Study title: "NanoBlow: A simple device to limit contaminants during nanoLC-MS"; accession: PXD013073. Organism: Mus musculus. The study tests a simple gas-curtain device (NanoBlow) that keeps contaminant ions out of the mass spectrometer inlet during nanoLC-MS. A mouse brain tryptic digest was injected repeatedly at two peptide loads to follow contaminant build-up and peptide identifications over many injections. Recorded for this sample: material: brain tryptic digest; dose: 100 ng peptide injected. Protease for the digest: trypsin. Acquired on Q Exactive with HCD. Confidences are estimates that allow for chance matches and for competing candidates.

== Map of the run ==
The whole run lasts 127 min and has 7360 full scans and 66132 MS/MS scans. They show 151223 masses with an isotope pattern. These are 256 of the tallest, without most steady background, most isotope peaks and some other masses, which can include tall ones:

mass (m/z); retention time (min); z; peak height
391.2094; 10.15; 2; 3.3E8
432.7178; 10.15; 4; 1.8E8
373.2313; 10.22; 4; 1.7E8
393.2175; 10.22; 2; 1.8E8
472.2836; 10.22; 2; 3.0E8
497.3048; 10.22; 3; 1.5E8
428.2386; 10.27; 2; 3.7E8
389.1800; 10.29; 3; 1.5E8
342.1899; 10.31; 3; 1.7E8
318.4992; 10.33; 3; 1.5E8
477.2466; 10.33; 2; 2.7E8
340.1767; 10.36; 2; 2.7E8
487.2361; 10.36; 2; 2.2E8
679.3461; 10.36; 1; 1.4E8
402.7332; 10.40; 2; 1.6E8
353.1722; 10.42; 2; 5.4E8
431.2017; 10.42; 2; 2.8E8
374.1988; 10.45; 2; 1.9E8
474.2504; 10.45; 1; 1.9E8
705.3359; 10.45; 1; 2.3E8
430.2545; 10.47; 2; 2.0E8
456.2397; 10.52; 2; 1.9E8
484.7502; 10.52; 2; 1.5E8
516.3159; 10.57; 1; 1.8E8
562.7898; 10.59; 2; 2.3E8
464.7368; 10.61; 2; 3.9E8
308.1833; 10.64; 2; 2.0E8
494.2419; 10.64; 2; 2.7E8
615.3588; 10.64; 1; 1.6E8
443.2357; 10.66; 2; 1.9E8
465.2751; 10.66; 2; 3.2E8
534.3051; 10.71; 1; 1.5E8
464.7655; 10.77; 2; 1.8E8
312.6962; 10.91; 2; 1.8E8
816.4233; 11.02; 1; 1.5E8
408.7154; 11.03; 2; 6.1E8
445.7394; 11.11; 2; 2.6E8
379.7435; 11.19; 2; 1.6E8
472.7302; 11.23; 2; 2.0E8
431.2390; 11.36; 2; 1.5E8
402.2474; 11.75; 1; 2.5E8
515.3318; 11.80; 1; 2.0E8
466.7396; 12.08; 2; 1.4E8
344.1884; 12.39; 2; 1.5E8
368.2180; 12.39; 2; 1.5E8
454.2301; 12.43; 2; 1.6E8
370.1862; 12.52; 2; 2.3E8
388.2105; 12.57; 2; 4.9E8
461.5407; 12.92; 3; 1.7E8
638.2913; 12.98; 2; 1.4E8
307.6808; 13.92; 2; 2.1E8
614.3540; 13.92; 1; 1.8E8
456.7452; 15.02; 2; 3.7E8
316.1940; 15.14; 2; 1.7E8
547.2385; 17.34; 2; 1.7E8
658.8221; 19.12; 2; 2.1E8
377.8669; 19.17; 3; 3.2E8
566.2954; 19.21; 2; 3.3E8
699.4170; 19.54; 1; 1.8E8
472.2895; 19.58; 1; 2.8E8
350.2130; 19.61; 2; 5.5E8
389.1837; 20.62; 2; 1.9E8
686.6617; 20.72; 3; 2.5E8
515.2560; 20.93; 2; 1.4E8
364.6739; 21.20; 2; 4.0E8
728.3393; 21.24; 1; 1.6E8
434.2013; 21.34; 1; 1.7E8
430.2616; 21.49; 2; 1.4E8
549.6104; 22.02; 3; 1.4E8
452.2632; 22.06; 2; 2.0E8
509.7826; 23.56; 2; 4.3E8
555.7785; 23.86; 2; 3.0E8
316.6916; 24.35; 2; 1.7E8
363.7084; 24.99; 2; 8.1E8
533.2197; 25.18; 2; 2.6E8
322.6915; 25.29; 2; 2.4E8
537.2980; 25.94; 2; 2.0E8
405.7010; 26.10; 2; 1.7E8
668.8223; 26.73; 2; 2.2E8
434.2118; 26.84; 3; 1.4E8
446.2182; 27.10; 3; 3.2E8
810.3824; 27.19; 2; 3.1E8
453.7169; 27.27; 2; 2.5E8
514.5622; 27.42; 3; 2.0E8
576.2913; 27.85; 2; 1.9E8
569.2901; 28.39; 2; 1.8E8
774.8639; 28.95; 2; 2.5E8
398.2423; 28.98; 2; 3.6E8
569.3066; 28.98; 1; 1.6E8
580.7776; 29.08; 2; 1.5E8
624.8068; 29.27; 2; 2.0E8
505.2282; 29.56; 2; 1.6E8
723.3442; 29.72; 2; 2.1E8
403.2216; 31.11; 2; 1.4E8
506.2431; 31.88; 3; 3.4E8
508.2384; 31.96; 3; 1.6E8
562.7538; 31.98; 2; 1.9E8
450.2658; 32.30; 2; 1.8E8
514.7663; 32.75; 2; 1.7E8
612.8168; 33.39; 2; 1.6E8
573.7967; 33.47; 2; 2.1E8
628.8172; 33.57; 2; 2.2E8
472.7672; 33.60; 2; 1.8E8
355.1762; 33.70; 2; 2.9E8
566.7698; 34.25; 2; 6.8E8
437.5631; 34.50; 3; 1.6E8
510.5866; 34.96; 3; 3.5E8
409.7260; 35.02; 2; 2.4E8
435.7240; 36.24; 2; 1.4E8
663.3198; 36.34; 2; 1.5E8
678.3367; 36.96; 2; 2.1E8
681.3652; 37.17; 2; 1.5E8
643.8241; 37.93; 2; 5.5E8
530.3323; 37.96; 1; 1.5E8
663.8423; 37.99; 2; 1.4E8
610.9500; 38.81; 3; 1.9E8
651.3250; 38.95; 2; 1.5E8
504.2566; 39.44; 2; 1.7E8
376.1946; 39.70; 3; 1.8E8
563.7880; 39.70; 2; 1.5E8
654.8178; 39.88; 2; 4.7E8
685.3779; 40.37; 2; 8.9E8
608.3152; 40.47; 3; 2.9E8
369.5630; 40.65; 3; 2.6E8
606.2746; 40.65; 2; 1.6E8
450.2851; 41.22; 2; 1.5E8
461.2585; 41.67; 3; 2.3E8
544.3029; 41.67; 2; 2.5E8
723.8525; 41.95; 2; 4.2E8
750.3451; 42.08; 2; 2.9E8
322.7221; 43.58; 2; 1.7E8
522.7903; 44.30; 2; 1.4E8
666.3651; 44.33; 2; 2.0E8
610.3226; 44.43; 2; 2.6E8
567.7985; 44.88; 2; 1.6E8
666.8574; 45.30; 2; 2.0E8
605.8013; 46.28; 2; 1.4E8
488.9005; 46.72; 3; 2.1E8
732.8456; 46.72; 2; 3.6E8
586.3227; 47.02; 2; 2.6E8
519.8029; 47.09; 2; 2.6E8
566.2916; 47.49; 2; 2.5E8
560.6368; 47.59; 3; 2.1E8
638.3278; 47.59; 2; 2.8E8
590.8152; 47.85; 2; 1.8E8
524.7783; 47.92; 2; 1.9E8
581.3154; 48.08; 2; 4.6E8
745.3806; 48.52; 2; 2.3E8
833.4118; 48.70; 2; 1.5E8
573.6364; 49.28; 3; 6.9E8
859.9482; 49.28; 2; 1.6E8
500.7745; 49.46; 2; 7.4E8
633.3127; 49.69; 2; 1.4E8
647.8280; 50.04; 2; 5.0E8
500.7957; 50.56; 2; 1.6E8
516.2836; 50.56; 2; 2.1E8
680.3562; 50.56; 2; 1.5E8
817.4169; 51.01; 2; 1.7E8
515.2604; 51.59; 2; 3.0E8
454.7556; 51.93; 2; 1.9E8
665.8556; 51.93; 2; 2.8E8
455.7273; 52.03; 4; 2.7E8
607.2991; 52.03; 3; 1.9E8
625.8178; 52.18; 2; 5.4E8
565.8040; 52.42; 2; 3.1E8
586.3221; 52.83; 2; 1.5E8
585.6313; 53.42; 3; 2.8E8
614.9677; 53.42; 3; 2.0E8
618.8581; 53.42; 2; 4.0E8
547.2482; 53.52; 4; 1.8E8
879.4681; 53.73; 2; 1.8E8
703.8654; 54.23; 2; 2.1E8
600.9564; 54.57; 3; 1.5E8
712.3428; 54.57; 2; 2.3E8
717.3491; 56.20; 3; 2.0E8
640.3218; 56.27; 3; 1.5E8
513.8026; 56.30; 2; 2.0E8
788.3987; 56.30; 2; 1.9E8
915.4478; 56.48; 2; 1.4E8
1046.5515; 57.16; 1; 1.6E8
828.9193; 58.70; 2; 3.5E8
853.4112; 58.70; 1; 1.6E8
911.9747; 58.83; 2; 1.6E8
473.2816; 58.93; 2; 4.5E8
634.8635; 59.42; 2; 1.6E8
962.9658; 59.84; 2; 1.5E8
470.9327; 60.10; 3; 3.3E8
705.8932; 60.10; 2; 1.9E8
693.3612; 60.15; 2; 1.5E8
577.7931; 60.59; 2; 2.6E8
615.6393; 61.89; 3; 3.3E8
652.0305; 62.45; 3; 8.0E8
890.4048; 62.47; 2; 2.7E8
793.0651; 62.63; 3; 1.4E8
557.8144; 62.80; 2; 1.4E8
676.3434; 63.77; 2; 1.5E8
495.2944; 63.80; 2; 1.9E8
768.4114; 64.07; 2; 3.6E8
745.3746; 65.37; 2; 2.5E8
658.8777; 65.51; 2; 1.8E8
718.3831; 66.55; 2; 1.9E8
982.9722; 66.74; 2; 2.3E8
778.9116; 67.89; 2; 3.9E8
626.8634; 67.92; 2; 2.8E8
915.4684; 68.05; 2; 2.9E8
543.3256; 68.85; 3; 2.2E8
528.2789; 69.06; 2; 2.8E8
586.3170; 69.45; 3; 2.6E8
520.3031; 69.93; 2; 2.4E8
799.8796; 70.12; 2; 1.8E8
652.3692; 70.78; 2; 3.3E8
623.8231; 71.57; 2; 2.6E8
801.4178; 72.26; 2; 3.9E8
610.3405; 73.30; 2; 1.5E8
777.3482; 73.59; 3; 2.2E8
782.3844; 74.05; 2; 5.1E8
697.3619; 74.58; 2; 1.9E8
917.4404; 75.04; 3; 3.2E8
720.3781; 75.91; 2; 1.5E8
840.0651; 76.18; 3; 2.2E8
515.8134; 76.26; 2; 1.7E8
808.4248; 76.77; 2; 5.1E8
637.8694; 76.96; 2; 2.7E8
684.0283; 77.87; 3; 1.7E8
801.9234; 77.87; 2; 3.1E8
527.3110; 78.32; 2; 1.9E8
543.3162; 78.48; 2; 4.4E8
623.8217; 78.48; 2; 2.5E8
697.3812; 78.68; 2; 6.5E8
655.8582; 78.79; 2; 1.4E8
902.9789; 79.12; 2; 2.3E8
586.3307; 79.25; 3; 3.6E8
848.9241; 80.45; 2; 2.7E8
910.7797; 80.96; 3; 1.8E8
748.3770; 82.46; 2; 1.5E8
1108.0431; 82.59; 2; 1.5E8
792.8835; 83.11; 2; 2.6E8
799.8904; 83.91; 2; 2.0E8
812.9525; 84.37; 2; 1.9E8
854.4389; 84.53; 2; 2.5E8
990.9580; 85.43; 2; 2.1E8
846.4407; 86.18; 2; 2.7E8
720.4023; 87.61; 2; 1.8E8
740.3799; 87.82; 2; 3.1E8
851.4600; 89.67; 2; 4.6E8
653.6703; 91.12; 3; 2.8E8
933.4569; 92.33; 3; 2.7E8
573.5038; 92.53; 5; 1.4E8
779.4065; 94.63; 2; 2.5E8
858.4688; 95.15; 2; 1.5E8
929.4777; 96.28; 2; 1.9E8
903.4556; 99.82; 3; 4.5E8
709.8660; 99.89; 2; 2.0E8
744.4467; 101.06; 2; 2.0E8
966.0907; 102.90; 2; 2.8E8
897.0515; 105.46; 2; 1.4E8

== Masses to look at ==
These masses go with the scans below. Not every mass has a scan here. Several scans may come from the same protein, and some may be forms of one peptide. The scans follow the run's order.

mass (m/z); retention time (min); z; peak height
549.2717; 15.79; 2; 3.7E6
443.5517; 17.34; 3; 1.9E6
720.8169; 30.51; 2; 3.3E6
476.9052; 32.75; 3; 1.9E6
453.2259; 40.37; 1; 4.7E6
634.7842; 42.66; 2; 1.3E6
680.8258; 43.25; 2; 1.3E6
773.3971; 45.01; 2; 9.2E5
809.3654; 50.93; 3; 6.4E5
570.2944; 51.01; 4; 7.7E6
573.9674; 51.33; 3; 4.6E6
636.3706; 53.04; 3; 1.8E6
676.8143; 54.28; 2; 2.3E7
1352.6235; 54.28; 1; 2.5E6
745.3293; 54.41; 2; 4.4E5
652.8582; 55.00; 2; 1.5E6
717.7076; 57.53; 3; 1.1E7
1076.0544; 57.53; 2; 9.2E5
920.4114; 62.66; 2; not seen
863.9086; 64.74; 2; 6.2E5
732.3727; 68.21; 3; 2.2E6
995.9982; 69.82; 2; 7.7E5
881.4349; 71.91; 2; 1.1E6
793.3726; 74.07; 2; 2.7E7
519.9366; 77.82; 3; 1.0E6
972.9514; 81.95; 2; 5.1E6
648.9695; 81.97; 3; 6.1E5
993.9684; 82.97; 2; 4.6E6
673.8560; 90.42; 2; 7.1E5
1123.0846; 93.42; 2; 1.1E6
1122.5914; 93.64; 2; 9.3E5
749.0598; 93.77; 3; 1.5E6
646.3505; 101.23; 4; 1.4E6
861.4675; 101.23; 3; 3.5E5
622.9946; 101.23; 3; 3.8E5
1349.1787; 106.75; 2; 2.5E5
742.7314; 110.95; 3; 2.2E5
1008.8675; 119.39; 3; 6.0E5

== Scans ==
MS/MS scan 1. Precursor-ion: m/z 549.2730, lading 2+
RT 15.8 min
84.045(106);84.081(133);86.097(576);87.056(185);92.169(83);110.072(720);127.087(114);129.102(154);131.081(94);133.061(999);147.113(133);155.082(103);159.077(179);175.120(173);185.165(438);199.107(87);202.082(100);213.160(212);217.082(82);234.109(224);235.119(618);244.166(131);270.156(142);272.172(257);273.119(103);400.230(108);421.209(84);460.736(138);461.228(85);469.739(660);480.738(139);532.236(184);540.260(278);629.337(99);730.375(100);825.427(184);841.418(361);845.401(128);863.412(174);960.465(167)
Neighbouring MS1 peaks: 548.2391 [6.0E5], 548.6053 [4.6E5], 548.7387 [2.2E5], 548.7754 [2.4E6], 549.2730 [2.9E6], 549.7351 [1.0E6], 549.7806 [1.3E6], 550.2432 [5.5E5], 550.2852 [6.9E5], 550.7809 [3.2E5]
Best match: HPTITDEER, high, 90%
Annotated peaks: {"175.120": "y1", "863.412": "y7", "960.465": "y8", "480.738": "y8 2+", "235.119": "b2", "845.401": "y7-H2O", "540.260": "p-H2O 2+", "84.045": "imm(E-H2O)", "86.097": "imm(L/I)", "110.072": "imm(H)"}

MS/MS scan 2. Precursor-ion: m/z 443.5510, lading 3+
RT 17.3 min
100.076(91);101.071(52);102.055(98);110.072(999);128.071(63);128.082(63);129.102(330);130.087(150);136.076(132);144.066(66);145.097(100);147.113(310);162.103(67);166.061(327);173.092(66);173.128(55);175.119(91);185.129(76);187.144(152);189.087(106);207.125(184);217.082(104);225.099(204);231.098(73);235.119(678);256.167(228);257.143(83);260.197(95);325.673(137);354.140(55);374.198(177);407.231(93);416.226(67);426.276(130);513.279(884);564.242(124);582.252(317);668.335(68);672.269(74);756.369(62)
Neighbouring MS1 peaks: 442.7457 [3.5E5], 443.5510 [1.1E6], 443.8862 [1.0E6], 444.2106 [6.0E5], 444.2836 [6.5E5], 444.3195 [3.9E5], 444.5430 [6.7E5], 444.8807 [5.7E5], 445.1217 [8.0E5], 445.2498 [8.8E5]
Best match: HSELDPHPSGPR, very high, 99%
Annotated peaks: {"175.119": "y1", "416.226": "y4", "513.279": "y5", "257.143": "y5 2+", "325.673": "y6 2+", "374.198": "y7 2+", "225.099": "b2", "354.140": "b3", "582.252": "b5", "564.242": "b5-H2O", "189.087": "int(SE-CO)", "207.125": "int(PH-CO)", "217.082": "int(SE)", "235.119": "int(PH)", "102.055": "imm(E)", "110.072": "imm(H)"}

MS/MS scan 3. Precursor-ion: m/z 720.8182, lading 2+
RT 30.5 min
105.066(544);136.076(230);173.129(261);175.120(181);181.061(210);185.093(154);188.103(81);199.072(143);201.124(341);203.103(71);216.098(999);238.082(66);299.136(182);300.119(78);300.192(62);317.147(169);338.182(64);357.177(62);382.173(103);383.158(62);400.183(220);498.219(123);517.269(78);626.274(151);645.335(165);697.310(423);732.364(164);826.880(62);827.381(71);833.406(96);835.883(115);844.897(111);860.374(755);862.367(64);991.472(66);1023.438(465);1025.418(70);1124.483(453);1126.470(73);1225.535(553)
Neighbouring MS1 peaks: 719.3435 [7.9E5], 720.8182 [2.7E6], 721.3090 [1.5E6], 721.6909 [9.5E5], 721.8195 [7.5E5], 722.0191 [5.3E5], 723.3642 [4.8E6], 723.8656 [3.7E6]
Best match: SQTTYYAQC[Carbamidomethyl]YR, very high, 99%
Annotated peaks: {"175.120": "y1", "338.182": "y2", "498.219": "y3", "626.274": "y4", "697.310": "y5", "860.374": "y6", "1023.438": "y7", "1124.483": "y8", "1225.535": "y9", "216.098": "b2", "317.147": "b3", "199.072": "b2-NH3", "299.136": "b3-H2O", "300.119": "b3-NH3", "400.183": "b4-H2O", "188.103": "a2", "185.093": "int(TT-H2O)", "203.103": "int(TT)", "136.076": "imm(Y)"}

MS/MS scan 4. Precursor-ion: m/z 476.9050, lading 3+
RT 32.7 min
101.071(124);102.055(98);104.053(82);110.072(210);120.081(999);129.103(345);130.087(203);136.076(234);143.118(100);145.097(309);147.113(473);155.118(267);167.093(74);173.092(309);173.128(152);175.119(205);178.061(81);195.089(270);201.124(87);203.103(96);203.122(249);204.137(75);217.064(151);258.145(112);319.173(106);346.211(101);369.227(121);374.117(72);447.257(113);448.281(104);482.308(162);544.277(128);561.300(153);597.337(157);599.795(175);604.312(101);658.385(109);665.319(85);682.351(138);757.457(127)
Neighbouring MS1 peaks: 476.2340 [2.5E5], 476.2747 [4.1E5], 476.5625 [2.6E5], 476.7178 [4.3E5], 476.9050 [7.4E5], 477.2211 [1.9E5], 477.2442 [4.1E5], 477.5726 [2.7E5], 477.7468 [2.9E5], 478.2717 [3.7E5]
Best match: VMSQEHLLGDGSR, high, 90%
Annotated peaks: {"175.119": "y1", "319.173": "y3", "599.795": "y11 2+", "665.319": "y12 2+", "203.122": "a2", "101.071": "imm(Q)", "102.055": "imm(E)", "104.053": "imm(M)", "110.072": "imm(H)"}

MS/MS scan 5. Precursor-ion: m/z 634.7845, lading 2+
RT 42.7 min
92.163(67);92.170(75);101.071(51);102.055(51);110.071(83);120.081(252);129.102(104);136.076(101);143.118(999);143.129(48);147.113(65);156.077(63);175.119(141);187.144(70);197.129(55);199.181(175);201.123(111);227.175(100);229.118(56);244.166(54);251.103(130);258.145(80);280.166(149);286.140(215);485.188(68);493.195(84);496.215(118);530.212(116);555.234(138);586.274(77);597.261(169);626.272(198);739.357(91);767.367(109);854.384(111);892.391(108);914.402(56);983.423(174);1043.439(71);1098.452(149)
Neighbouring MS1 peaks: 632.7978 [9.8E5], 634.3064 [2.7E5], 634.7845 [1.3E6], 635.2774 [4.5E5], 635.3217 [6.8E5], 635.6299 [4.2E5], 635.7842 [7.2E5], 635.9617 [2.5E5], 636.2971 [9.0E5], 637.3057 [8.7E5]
Best match: [Carbamidomethyl]-LDEDLAGYC[Carbamidomethyl]R, high, 85%
Annotated peaks: {"175.119": "y1", "555.234": "y4", "626.272": "y5", "739.357": "y6", "854.384": "y7", "983.423": "y8", "1098.452": "y9", "286.140": "b2", "530.212": "b4", "143.118": "a1", "258.145": "a2", "201.123": "int(DL-CO)", "229.118": "int(DL)", "102.055": "imm(E)", "136.076": "imm(Y)"}

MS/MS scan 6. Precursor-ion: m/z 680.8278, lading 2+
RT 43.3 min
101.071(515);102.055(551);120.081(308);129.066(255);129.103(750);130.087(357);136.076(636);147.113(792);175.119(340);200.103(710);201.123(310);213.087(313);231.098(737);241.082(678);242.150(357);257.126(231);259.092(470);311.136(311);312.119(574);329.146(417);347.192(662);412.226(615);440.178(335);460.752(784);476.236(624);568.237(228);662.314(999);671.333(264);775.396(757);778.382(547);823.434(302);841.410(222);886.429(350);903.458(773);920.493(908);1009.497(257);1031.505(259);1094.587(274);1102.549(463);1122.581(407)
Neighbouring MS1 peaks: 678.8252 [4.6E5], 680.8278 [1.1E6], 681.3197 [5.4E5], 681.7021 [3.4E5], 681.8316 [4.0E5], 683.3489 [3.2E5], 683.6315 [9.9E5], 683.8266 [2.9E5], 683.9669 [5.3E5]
Best match: EEAQQLWEAEK, very high, 99%
Annotated peaks: {"147.113": "y1", "347.192": "y3", "476.236": "y4", "662.314": "y5", "775.396": "y6", "903.458": "y7", "1031.505": "y8", "1102.549": "y9", "259.092": "b2", "129.103": "y1-H2O", "130.087": "y1-NH3", "886.429": "y7-NH3", "241.082": "b2-H2O", "312.119": "b3-H2O", "440.178": "b4-H2O", "568.237": "b5-H2O", "102.055": "a1", "231.098": "a2", "200.103": "int(AQ)", "242.150": "int(QL)", "257.126": "int(QQ)", "311.136": "int(EAQ-H2O)", "329.146": "int(EAQ)", "101.071": "imm(Q)"}

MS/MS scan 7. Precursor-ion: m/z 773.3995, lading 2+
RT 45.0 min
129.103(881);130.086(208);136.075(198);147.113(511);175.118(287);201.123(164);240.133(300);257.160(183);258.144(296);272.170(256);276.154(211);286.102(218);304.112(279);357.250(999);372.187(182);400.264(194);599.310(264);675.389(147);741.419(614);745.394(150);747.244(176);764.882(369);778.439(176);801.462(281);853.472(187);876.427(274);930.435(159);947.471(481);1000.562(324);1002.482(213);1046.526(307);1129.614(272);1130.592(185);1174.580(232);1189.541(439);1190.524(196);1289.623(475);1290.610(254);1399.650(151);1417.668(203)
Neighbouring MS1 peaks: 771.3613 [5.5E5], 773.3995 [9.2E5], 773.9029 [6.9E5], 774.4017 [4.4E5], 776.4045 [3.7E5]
Best match: KQDGAVAMEMQPLK, very high, 99%
Annotated peaks: {"147.113": "y1", "357.250": "y3", "745.394": "y6", "876.427": "y7", "947.471": "y8", "1046.526": "y9", "1174.580": "y11", "1289.623": "y12", "1417.668": "y13", "257.160": "b2", "372.187": "b3", "599.310": "b6", "930.435": "b9", "1189.541": "b11", "1399.650": "b13", "129.103": "y1-H2O", "130.086": "y1-NH3", "240.133": "b2-NH3", "764.882": "p-NH3 2+"}

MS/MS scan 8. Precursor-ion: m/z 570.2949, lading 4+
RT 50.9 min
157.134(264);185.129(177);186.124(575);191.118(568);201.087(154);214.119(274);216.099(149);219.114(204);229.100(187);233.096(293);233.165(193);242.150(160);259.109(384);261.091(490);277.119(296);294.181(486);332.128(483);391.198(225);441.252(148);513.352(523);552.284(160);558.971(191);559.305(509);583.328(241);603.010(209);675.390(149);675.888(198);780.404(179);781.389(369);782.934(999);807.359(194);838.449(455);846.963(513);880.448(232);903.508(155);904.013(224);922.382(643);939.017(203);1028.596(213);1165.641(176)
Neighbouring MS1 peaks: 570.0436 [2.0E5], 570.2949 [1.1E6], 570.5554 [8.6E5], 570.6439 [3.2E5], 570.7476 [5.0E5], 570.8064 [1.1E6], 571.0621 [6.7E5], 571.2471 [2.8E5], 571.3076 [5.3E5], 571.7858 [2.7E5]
Best match: unidentified

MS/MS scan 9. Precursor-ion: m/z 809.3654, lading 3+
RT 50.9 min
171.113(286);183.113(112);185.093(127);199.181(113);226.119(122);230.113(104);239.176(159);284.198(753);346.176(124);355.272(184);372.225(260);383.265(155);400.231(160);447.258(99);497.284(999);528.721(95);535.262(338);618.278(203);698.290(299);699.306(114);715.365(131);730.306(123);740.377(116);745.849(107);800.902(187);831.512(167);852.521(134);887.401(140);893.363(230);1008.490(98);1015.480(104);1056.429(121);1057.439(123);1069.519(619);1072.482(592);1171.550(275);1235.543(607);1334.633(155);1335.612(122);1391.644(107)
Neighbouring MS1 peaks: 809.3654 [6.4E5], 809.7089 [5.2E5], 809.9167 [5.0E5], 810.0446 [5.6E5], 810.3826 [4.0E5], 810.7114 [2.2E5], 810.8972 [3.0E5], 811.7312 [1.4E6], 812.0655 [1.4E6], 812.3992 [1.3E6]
Best match: TQDQQEYYVTTPGAEVEDPQK, high, 90%
Annotated peaks: {"372.225": "y3", "715.365": "y6", "1069.519": "y10", "535.262": "y10 2+", "230.113": "b2", "730.306": "b6", "893.363": "b7", "1056.429": "b8", "226.119": "int(PGA)", "1057.439": "b8 M+1"}
Probably co-isolated: VALVYGQM[Oxidation]NEPPGAR, 2+, precursor 809.41. Ions: b2 171.113, b3 284.198, b4 383.265, y4 400.231, y5 497.284, y8 887.401, y10 1072.482, y11 1235.543

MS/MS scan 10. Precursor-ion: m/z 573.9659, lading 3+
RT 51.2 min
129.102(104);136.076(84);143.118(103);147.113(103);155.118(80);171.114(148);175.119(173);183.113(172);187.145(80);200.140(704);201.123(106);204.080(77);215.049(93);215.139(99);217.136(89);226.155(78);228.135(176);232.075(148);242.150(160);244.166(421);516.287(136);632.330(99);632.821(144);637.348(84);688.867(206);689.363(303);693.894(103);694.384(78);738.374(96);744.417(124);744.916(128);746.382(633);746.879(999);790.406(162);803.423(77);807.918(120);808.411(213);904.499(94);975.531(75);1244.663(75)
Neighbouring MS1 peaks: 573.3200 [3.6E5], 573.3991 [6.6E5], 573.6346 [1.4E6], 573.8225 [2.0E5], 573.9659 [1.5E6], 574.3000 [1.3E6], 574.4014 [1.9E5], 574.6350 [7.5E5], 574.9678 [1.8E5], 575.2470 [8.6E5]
Best match: NLDIERPTYTNLN[Deamidated]R, very low, 15%; alternatively NLDIERPTYTN[Deamidated]LNR, very low, 10%; alternatively NLDIERPTYTNLNR picked at isotope +1, very low, 10%
Annotated peaks, taking the likeliest candidate: {"175.119": "y1", "632.821": "y10 2+", "689.363": "y11 2+", "746.879": "y12 2+", "803.423": "y13 2+", "228.135": "b2", "738.374": "y12-NH3 2+", "200.140": "a2", "136.076": "imm(Y)"}

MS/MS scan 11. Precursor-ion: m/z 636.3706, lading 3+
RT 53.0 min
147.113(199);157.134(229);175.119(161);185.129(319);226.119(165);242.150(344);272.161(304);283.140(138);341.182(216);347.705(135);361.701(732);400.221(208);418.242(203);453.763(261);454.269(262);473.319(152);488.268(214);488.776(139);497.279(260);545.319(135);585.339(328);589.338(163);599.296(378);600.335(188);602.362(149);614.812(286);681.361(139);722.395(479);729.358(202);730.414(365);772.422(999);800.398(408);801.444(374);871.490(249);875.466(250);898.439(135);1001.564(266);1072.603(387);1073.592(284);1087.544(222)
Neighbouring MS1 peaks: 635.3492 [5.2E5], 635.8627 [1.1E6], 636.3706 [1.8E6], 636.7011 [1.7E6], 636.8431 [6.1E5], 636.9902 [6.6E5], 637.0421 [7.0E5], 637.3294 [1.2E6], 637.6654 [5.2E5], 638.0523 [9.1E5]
Best match: KGNTALHIASLAGQAEVVK, very high, 99%
Annotated peaks: {"147.113": "y1", "730.414": "y7", "801.444": "y8", "1001.564": "y10", "1072.603": "y11", "585.339": "b6", "722.395": "b7", "361.701": "b7 2+", "418.242": "b8 2+", "453.763": "b9 2+", "497.279": "b10 2+", "589.338": "b12 2+", "283.140": "b3-NH3", "488.268": "b10-H2O 2+", "157.134": "int(AL-CO)", "185.129": "int(AL)", "242.150": "int(LAG)", "272.161": "int(IAS)", "400.221": "int(NTAL)", "454.269": "b9 2+ M+1"}

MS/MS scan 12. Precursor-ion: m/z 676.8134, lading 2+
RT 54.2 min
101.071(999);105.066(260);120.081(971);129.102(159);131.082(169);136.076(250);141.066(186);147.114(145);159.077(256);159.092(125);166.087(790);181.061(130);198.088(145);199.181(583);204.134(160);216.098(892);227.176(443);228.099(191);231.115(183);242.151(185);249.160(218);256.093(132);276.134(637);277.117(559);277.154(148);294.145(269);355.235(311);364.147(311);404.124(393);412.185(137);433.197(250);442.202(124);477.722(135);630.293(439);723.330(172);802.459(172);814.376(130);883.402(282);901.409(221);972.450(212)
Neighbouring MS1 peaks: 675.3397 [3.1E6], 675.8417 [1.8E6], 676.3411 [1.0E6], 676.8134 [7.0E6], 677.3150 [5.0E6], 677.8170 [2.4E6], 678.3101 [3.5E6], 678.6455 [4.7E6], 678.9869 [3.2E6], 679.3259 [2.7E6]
Best match: LLQC[Carbamidomethyl]DPSSASQF, very high, 99%
Annotated peaks: {"166.087": "y1", "294.145": "y2", "723.330": "y7", "227.176": "b2", "355.235": "b3", "630.293": "b5", "814.376": "b7", "901.409": "b8", "972.450": "b9", "276.134": "y2-H2O", "277.117": "y2-NH3", "364.147": "y3-NH3", "883.402": "b8-H2O", "199.181": "a2", "131.082": "int(SA-CO)", "141.066": "int(SA-H2O)", "159.077": "int(SA)", "198.088": "int(SQ-H2O)", "216.098": "int(SQ)", "242.151": "int(LQ)", "404.124": "int(QC[Carbamidomethyl]D)", "101.071": "imm(Q)", "120.081": "imm(F)"}

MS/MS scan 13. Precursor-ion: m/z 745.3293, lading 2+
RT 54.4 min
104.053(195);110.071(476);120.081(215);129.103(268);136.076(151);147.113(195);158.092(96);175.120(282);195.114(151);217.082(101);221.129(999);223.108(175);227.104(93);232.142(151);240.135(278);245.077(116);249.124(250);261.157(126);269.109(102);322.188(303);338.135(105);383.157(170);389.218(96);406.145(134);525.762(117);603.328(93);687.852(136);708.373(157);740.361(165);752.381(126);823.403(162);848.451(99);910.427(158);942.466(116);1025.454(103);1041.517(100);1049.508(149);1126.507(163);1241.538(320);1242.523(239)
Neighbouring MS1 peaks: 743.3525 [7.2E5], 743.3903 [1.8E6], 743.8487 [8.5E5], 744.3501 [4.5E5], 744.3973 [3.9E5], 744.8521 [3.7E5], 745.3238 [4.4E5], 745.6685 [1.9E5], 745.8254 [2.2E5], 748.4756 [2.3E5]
Best match: TFDTN[Deamidated]SDGTIDFR, very high, 99%
Annotated peaks: {"175.120": "y1", "322.188": "y2", "708.373": "y6", "823.403": "y7", "910.427": "y8", "1025.454": "y9", "1126.507": "y10", "1241.538": "y11", "249.124": "b2", "158.092": "y1-NH3", "221.129": "a2", "217.082": "int(DT)", "120.081": "imm(F)"}

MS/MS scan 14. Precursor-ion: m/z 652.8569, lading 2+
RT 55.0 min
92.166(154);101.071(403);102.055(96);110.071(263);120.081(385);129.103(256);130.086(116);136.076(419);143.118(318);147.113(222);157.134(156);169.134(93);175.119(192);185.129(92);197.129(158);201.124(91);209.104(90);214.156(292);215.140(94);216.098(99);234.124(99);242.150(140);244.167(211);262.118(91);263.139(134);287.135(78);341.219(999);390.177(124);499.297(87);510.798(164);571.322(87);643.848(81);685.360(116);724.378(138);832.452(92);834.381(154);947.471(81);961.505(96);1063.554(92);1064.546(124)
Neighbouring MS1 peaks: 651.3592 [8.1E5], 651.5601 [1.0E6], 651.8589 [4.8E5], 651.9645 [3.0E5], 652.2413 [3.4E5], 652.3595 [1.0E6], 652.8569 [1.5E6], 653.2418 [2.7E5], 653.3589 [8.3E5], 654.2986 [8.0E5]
Best match: QIYGQNFIPPK, high, 90%
Annotated peaks: {"147.113": "y1", "244.167": "y2", "341.219": "y3", "1063.554": "y9", "242.150": "b2", "129.103": "y1-H2O", "130.086": "y1-NH3", "834.381": "b7-NH3", "947.471": "b8-NH3", "101.071": "a1", "214.156": "a2", "643.848": "p-H2O 2+", "234.124": "int(NF-CO)", "262.118": "int(NF)", "390.177": "int(QNF)", "120.081": "imm(F)", "136.076": "imm(Y)"}

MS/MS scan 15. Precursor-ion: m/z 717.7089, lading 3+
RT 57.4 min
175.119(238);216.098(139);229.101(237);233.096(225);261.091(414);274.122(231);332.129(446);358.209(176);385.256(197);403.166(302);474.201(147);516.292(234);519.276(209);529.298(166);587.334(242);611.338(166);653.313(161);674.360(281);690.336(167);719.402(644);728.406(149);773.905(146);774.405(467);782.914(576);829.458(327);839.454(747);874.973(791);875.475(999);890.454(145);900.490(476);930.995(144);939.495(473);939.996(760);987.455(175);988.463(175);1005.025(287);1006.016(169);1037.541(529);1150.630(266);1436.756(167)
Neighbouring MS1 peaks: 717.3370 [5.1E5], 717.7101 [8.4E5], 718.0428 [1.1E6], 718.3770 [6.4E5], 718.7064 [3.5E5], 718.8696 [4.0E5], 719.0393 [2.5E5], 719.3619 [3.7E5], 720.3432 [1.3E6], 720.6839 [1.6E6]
Best match: AAMEALQSQALHATSQQPLR, very high, 99%
Annotated peaks: {"175.119": "y1", "385.256": "y3", "728.406": "y6", "829.458": "y7", "900.490": "y8", "1037.541": "y9", "519.276": "y9 2+", "1150.630": "y10", "611.338": "y11 2+", "1436.756": "y13", "782.914": "y14 2+", "839.454": "y15 2+", "874.973": "y16 2+", "939.495": "y17 2+", "1005.025": "y18 2+", "274.122": "b3", "403.166": "b4", "474.201": "b5", "773.905": "y14-H2O 2+", "774.405": "y14-NH3 2+", "653.313": "b13-NH3 2+", "216.098": "int(QS)", "233.096": "int(ME-CO)", "261.091": "int(ME)", "332.129": "int(AME)", "875.475": "y16 2+ M+1", "939.996": "y17 2+ M+1"}

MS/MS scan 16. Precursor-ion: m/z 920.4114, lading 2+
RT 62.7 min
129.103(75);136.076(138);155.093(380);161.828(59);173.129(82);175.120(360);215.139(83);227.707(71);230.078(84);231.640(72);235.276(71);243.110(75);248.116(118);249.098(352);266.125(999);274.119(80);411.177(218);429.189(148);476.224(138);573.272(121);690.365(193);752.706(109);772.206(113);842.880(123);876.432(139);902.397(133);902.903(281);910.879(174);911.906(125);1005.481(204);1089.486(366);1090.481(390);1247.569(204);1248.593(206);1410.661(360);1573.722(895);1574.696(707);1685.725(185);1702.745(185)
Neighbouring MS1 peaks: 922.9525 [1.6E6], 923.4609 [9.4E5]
Best match: HQYYDQEWTLWDR, very high, 99%
Annotated peaks: {"175.120": "y1", "476.224": "y3", "690.365": "y5", "876.432": "y6", "1005.481": "y7", "1574.696": "y11", "1702.745": "y12", "266.125": "b2", "429.189": "b3", "1685.725": "y12-NH3", "842.880": "y12-H2O 2+", "248.116": "b2-H2O", "249.098": "b2-NH3", "411.177": "b3-H2O", "911.906": "p-NH3 2+", "215.139": "int(TL)", "136.076": "imm(Y)"}

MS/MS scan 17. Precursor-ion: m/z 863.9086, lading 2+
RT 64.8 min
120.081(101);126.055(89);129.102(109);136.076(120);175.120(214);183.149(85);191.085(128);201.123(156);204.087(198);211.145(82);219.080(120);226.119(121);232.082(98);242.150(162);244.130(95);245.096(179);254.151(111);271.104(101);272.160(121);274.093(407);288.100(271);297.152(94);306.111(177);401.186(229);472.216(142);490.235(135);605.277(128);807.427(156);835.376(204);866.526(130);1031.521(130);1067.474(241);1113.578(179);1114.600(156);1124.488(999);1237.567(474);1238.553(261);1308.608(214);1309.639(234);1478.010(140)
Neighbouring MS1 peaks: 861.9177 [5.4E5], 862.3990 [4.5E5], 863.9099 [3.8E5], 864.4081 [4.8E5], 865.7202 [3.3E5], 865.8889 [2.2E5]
Best match: SMSLALGTMTEEETAR, very high, 99%
Annotated peaks: {"175.120": "y1", "835.376": "y7", "1067.474": "y9", "1124.488": "y10", "1237.567": "y11", "1308.608": "y12", "219.080": "b2", "306.111": "b3", "490.235": "b5", "288.100": "b3-H2O", "401.186": "b4-H2O", "472.216": "b5-H2O", "191.085": "a2", "201.123": "int(SL)", "242.150": "int(ALG)", "254.151": "int(SLA-H2O)", "272.160": "int(SLA)"}

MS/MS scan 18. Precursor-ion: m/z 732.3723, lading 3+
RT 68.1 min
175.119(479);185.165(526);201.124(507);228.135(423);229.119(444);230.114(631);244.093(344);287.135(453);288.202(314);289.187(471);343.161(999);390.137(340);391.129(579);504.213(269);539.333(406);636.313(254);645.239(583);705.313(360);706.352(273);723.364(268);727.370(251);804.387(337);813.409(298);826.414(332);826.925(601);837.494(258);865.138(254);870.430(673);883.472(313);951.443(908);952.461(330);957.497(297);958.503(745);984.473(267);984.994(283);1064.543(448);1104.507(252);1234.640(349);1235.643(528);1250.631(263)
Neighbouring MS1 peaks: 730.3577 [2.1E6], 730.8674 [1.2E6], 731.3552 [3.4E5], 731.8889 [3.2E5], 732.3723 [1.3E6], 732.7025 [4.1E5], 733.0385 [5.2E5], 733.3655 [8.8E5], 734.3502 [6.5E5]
Best match: GGIDINTC[Carbamidomethyl]NQN[Deamidated]GLNALHLAAK, low, 55%; alternatively GGIDINTC[Carbamidomethyl]N[Deamidated]QNGLNALHLAAK, very low, 20%; alternatively GGIDINTC[Carbamidomethyl]NQ[Deamidated]NGLNALHLAAK, very low, 10%
Annotated peaks, taking the likeliest candidate: {"289.187": "y3", "539.333": "y5", "837.494": "y8", "813.409": "y15 2+", "870.430": "y16 2+", "228.135": "b3", "343.161": "b4", "201.124": "y2-NH3"}

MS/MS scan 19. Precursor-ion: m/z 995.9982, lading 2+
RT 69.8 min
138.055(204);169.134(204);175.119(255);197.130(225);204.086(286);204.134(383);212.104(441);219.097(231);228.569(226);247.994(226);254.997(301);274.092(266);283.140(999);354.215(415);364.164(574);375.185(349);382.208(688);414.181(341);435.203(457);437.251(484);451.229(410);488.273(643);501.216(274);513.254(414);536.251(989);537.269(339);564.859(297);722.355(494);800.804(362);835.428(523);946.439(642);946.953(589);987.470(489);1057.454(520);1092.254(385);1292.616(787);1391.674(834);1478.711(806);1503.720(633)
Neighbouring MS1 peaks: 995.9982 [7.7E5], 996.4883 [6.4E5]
Best match: VPNAMSVNDEVLSVTAC[Carbamidomethyl]GK, high, 90%
Annotated peaks: {"204.134": "y2", "364.164": "y3", "435.203": "y4", "536.251": "y5", "722.355": "y7", "835.428": "y8", "1292.616": "y12", "1391.674": "y13", "1478.711": "y14", "946.439": "y18 2+", "197.130": "b2", "382.208": "b4", "513.254": "b5", "1057.454": "b10", "169.134": "a2", "354.215": "a4", "987.470": "p-NH3 2+", "212.104": "int(PN)", "283.140": "int(PNA)", "414.181": "int(PNAM)", "501.216": "int(PNAMS)"}

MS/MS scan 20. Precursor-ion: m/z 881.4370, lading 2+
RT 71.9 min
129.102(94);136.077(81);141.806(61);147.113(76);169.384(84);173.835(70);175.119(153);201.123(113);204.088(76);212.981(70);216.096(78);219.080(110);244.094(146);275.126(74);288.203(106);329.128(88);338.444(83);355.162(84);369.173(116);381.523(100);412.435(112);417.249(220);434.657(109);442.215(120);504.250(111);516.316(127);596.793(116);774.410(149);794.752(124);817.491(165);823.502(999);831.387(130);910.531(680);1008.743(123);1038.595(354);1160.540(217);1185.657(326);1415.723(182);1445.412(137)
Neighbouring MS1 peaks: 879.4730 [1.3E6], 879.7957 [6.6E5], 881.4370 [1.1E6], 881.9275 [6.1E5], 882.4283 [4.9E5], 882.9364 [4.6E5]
Best match: MSQDDFQSPPIVELR, very high, 99%
Annotated peaks: {"175.119": "y1", "288.203": "y2", "417.249": "y3", "516.316": "y4", "823.502": "y7", "910.531": "y8", "1038.595": "y9", "1185.657": "y10", "1415.723": "y12", "219.080": "b2", "329.128": "b3-H2O", "216.096": "int(SQ)", "244.094": "int(QD)"}

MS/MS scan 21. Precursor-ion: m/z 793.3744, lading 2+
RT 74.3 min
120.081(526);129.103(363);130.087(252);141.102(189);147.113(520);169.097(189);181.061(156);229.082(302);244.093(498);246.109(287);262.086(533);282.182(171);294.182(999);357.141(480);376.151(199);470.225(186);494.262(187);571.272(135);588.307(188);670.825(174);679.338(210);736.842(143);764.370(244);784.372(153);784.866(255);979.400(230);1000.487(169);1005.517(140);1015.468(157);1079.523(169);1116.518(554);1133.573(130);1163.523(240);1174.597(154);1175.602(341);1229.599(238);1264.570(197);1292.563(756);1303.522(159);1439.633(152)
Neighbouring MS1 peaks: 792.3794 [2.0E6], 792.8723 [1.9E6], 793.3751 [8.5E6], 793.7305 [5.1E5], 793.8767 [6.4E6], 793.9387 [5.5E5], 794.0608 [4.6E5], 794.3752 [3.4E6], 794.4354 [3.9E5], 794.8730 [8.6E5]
Best match: no reliable match

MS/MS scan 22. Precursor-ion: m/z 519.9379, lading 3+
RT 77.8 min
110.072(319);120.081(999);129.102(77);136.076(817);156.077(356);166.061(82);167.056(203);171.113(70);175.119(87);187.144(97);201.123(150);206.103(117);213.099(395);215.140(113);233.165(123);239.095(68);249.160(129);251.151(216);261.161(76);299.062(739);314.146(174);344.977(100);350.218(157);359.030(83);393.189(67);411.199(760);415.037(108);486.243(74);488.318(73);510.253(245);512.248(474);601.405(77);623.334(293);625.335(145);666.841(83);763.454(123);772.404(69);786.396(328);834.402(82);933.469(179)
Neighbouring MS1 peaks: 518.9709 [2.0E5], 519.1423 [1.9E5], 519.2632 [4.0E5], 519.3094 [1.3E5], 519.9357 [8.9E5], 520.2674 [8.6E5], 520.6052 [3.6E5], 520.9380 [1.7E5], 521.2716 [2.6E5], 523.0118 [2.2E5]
Best match: IHVC[Carbamidomethyl]LYFITPTGH, very high, 99%
Annotated peaks: {"156.077": "y1", "213.099": "y2", "314.146": "y3", "411.199": "y4", "206.103": "y4 2+", "512.248": "y5", "625.335": "y6", "772.404": "y7", "251.151": "b2", "350.218": "b3", "510.253": "b4", "623.334": "b5", "786.396": "b6", "933.469": "b7", "393.189": "y4-H2O", "187.144": "int(IT-CO)", "215.140": "int(IT)", "233.165": "int(FI-CO)", "261.161": "int(FI)", "110.072": "imm(H)", "120.081": "imm(F)", "136.076": "imm(Y)"}

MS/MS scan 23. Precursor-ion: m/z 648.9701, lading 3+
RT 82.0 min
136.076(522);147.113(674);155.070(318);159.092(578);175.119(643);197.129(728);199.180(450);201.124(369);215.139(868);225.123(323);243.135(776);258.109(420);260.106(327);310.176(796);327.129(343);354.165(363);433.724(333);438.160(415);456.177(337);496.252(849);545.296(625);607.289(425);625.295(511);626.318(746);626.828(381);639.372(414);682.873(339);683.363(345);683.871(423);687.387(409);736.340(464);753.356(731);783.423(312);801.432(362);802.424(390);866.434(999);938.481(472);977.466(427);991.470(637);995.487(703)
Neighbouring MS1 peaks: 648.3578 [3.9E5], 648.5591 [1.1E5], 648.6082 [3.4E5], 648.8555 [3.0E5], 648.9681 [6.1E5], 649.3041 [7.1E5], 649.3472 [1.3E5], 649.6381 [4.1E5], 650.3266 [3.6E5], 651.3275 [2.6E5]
Best match: ENTEFSELELQEWYK, very high, 99%
Annotated peaks: {"147.113": "y1", "310.176": "y2", "496.252": "y3", "625.295": "y4", "753.356": "y5", "866.434": "y6", "433.724": "y6 2+", "995.487": "y7", "607.289": "y4-H2O", "736.340": "y5-NH3", "977.466": "y7-H2O", "327.129": "b3-H2O", "456.177": "b4-H2O", "215.139": "int(EL-CO)", "225.123": "int(EL-H2O)", "243.135": "int(EL)", "258.109": "int(QE)", "136.076": "imm(Y)", "159.092": "imm(W)"}

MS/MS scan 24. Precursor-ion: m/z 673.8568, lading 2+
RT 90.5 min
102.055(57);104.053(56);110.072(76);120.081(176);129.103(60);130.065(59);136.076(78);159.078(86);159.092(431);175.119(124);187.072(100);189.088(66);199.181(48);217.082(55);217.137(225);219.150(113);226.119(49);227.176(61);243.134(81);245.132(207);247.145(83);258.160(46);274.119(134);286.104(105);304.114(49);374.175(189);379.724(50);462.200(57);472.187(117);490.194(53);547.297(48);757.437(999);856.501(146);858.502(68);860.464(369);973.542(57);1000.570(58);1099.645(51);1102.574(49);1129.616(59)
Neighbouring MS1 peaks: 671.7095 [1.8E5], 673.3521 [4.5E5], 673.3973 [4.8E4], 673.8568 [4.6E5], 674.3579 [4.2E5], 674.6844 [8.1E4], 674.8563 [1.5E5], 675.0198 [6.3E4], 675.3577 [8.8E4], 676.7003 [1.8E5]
Best match: DTSWVPISWVR picked at isotope +1, high, 90%
Annotated peaks: {"175.119": "y1", "547.297": "y4", "757.437": "y6", "856.501": "y7", "1129.616": "y9", "217.082": "b2", "304.114": "b3", "490.194": "b4", "286.104": "b3-H2O", "472.187": "b4-H2O", "189.088": "a2", "462.200": "a4", "274.119": "int(SW)", "159.092": "imm(W)"}

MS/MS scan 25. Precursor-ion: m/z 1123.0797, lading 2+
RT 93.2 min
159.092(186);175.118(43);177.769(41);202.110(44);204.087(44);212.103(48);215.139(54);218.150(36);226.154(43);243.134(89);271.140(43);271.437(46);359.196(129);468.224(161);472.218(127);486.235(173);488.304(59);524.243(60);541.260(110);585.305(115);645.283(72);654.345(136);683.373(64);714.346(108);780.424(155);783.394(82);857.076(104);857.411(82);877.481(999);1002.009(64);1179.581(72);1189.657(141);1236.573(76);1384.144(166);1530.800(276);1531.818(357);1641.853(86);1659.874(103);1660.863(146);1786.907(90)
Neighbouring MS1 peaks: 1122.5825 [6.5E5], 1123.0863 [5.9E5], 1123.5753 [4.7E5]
Best match: EIWGVEPSDLQIPPPNLPKD picked at isotope +1, low, 60%; alternatively EIWGVEPSDLQ[Deamidated]IPPPNLPKD, very low, 25%
Annotated peaks, taking the likeliest candidate: {"359.196": "y3", "683.373": "y6", "780.424": "y7", "877.481": "y8", "1659.874": "y15", "243.134": "b2", "486.235": "b4", "585.305": "b5", "714.346": "b6", "1641.853": "y15-H2O", "468.224": "b4-H2O", "215.139": "a2", "212.103": "int(PN)", "226.154": "int(PK)", "472.218": "int(WGVE)", "541.260": "int(PSDLQ)", "654.345": "int(PSDLQI)", "159.092": "imm(W)"}

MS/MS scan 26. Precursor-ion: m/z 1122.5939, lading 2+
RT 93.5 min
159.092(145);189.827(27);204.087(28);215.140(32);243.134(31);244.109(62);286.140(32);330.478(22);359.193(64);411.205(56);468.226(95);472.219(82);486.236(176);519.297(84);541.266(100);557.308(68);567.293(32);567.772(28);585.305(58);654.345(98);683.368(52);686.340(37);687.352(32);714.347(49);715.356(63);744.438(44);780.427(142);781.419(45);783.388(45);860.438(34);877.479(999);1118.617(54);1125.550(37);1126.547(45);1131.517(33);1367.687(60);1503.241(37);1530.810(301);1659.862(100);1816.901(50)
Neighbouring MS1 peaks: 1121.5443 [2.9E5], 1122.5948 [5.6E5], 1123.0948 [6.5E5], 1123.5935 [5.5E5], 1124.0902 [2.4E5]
Best match: EIWGVEPSDLQIPPPNLPKD, high, 90%
Annotated peaks: {"359.193": "y3", "683.368": "y6", "780.427": "y7", "877.479": "y8", "1118.617": "y10", "1530.810": "y14", "1659.862": "y15", "243.134": "b2", "486.236": "b4", "585.305": "b5", "714.347": "b6", "1126.547": "b10", "1367.687": "b12", "411.205": "b3-H2O", "468.226": "b4-H2O", "567.293": "b5-H2O", "215.140": "a2", "557.308": "a5", "244.109": "int(WG)", "286.140": "int(GVE)", "472.219": "int(WGVE)", "519.297": "int(PPPNL)", "541.266": "int(PSDLQ)", "654.345": "int(PSDLQI)", "159.092": "imm(W)"}

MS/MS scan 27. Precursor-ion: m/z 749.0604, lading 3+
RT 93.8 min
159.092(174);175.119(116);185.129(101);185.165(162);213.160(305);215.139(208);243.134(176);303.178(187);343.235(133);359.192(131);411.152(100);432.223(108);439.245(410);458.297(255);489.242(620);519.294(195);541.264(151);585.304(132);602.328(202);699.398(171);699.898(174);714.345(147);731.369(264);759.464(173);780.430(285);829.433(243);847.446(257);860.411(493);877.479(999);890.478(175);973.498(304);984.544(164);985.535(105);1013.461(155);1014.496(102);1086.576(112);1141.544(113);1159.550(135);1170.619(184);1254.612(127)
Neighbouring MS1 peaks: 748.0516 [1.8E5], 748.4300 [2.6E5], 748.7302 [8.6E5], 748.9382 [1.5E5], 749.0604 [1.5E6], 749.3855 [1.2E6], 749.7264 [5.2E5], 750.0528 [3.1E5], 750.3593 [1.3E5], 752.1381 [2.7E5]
Best match: IATETDQIGTEIIEELGEQR, high, 90%
Annotated peaks: {"175.119": "y1", "303.178": "y2", "432.223": "y3", "489.242": "y4", "602.328": "y5", "731.369": "y6", "860.411": "y7", "973.498": "y8", "1086.576": "y9", "185.129": "b2", "1159.550": "b11", "585.304": "y5-NH3", "714.345": "y6-NH3", "1141.544": "b11-H2O"}
Probably co-isolated: EIWGVEPSDLQIPPPNLPKD, 3+, precursor 748.73. Ions: b2 243.134, y3 359.192, y7 780.430, y8 877.479, b9 1013.461

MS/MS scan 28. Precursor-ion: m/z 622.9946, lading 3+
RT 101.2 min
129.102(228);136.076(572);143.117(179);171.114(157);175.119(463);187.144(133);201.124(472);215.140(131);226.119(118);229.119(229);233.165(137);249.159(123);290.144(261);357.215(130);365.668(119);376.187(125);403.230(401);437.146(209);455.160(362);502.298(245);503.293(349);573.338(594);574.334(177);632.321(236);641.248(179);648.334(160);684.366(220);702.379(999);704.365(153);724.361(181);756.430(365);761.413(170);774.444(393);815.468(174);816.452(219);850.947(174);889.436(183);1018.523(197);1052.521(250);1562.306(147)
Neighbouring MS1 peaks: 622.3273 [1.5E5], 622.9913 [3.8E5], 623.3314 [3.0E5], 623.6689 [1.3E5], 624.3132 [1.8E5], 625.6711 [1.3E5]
Best match: LKDFNVGDYIEAVLDR, very high, 99%
Annotated peaks: {"175.119": "y1", "290.144": "y2", "403.230": "y3", "502.298": "y4", "573.338": "y5", "702.379": "y6", "815.468": "y7", "357.215": "b3", "889.436": "b8", "1052.521": "b9", "684.366": "y6-H2O", "724.361": "b13-NH3 2+", "143.117": "int(AV-CO)", "171.114": "int(AV)", "201.124": "int(LD-CO)", "229.119": "int(LD)", "136.076": "imm(Y)"}

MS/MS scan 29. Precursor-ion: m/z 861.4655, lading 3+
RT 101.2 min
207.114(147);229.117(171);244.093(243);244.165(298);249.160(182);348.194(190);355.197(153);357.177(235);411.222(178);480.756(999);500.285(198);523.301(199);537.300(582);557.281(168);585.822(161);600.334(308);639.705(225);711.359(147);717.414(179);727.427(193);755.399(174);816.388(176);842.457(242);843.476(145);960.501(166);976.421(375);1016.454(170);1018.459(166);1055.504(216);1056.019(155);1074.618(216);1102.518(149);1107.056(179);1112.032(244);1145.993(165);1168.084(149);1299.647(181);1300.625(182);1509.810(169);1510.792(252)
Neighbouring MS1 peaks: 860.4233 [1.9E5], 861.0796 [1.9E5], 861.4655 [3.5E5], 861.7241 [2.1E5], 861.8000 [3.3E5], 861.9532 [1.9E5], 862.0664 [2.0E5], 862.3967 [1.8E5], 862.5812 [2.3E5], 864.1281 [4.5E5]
Best match: IRPGGVHQDLPLGLLDDIYEFSK, high, 90%
Annotated peaks: {"1016.454": "y8", "1299.647": "y11", "1509.810": "y13", "755.399": "y13 2+", "717.414": "b7", "960.501": "b9", "480.756": "b9 2+", "537.300": "b10 2+", "585.822": "b11 2+", "727.427": "b14 2+", "357.177": "int(QDL)"}

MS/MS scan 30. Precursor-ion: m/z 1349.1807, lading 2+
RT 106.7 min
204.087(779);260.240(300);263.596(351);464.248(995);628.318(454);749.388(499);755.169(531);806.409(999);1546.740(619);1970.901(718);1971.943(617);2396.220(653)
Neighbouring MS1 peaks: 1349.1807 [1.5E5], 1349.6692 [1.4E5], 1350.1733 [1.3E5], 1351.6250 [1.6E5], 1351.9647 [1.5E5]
Best match: VTNGELLAQYMAEAASELGPSTPYGK, low, 60%
Annotated peaks: {"464.248": "y4", "749.388": "y7", "806.409": "y8", "1970.901": "y19"}

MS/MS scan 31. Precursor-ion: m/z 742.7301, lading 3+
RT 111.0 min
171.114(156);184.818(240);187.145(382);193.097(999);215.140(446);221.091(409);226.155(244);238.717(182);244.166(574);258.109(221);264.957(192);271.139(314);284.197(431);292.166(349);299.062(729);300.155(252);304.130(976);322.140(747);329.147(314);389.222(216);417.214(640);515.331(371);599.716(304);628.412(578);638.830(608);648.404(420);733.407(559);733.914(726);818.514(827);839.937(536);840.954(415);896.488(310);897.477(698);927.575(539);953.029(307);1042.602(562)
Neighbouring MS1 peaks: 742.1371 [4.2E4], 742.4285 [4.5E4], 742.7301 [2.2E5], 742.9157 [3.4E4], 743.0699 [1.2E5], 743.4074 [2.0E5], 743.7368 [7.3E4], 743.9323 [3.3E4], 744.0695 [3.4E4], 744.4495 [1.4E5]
Best match: GYTLLSEGIDEMVGIIYKPK, high, 90%
Annotated peaks: {"244.166": "y2", "648.404": "y5", "818.514": "y7", "839.937": "y15 2+", "896.488": "y16 2+", "953.029": "y17 2+", "221.091": "b2", "322.140": "b3", "226.155": "y2-H2O", "304.130": "b3-H2O", "417.214": "b4-H2O", "193.097": "a2", "171.114": "int(GI)", "187.145": "int(TL-CO)", "215.140": "int(TL)", "284.197": "int(GII)", "292.166": "int(YK)", "300.155": "int(EGI)", "389.222": "int(YKP)"}

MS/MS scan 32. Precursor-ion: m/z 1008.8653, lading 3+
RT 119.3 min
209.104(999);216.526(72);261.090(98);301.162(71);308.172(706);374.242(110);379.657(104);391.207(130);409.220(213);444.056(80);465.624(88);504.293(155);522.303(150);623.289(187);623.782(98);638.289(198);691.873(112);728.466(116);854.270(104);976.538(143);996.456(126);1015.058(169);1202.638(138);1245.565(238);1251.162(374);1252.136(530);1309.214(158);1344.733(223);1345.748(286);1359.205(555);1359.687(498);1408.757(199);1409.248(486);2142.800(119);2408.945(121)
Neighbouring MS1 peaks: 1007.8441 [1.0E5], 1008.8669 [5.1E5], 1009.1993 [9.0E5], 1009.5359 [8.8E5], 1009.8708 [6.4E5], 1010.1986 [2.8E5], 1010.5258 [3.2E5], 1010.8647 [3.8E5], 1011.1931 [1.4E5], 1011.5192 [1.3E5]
Best match: unidentified

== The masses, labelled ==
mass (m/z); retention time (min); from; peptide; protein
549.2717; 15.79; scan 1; HPTITDEER; Slc17a6
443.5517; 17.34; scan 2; HSELDPHPSGPR; Snph
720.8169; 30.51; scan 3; SQTTYYAQC[Carbamidomethyl]YR; Sh3glb2
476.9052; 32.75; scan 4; VMSQEHLLGDGSR; Shisa7
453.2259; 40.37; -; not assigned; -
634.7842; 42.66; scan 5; [Carbamidomethyl]-LDEDLAGYC[Carbamidomethyl]R; Cnp
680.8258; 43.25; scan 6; EEAQQLWEAEK; Ptk2b
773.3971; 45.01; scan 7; KQDGAVAMEMQPLK; Atp2b3
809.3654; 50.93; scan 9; TQDQQEYYVTTPGAEVEDPQK; Ank2
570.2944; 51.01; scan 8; not assigned; -
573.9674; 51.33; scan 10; NLDIERPTYTNLN[Deamidated]R (only a guess); Tuba1a (or a close relative), if the peptide is right
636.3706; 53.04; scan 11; KGNTALHIASLAGQAEVVK; Ank2 (or a close relative)
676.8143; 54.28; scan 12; LLQC[Carbamidomethyl]DPSSASQF; Hpca (or a close relative)
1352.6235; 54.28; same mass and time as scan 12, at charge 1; LLQC[Carbamidomethyl]DPSSASQF; Hpca (or a close relative)
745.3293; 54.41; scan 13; TFDTN[Deamidated]SDGTIDFR; Hpca (or a close relative)
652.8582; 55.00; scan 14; QIYGQNFIPPK; Atp2b3
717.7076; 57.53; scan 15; AAMEALQSQALHATSQQPLR; Septin8
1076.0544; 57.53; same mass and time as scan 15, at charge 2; AAMEALQSQALHATSQQPLR; Septin8
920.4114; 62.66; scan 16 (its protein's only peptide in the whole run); HQYYDQEWTLWDR; Uba1y (rests on one peptide)
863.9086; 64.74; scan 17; SMSLALGTMTEEETAR; Ankrd63
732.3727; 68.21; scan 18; GGIDINTC[Carbamidomethyl]NQN[Deamidated]GLNALHLAAK (site uncertain); Ank2
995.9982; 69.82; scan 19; VPNAMSVNDEVLSVTAC[Carbamidomethyl]GK; Mug1
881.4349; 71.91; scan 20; MSQDDFQSPPIVELR; Elmo2
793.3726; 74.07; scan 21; not assigned; -
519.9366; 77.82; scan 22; IHVC[Carbamidomethyl]LYFITPTGH; Septin8 (or a close relative)
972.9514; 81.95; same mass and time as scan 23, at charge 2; ENTEFSELELQEWYK; Hpca
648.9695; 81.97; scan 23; ENTEFSELELQEWYK; Hpca
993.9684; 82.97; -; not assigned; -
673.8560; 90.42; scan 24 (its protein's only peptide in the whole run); DTSWVPISWVR picked at isotope +1; Mpp3 (rests on one peptide)
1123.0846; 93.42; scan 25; EIWGVEPSDLQIPPPNLPKD picked at isotope +1 (uncertain); Pygb
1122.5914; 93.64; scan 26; EIWGVEPSDLQIPPPNLPKD; Pygb
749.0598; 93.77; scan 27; IATETDQIGTEIIEELGEQR; Vti1b
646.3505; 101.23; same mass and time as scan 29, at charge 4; IRPGGVHQDLPLGLLDDIYEFSK; Ndufs2
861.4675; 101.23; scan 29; IRPGGVHQDLPLGLLDDIYEFSK; Ndufs2
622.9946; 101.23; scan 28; LKDFNVGDYIEAVLDR; Pygb
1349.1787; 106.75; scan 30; VTNGELLAQYMAEAASELGPSTPYGK (uncertain); Sh3glb2, if the peptide is right
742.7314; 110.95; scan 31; GYTLLSEGIDEMVGIIYKPK; Snrnp200
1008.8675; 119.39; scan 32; not assigned; -

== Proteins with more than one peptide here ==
- Scans 7 and 14: 2 peptides of Calcium-transporting ATPase (Atp2b3, A2ALL9). These scans cover residues 83-93 and 322-335 of its 1173 residues.
- Scans 9, 11 and 18: 3 peptides of Ankyrin-2 (Ank2, Q8C8R3). These scans cover residues 53-73, 96-114 and 3708-3728 of its 3898 residues. 1 of the peptides could also come from a close relative.
- Scans 12, 13 and 23: 3 peptides of Neuron-specific calcium-binding protein hippocalcin (Hpca, P84075). These scans cover residues 18-32, 71-83 and 182-193 of its 193 residues. 2 of the peptides could also come from a close relative.
- Scans 15 and 22: 2 peptides of Septin-8 (Septin8, Q8CHH9). These scans cover residues 150-162 and 403-422 of its 429 residues. 1 of the peptides could also come from a close relative.
- Scans 25, 26 and 28: 2 peptides of Glycogen phosphorylase, brain form (Pygb, Q8CI94). These scans cover residues 255-270 and 824-843 of its 843 residues.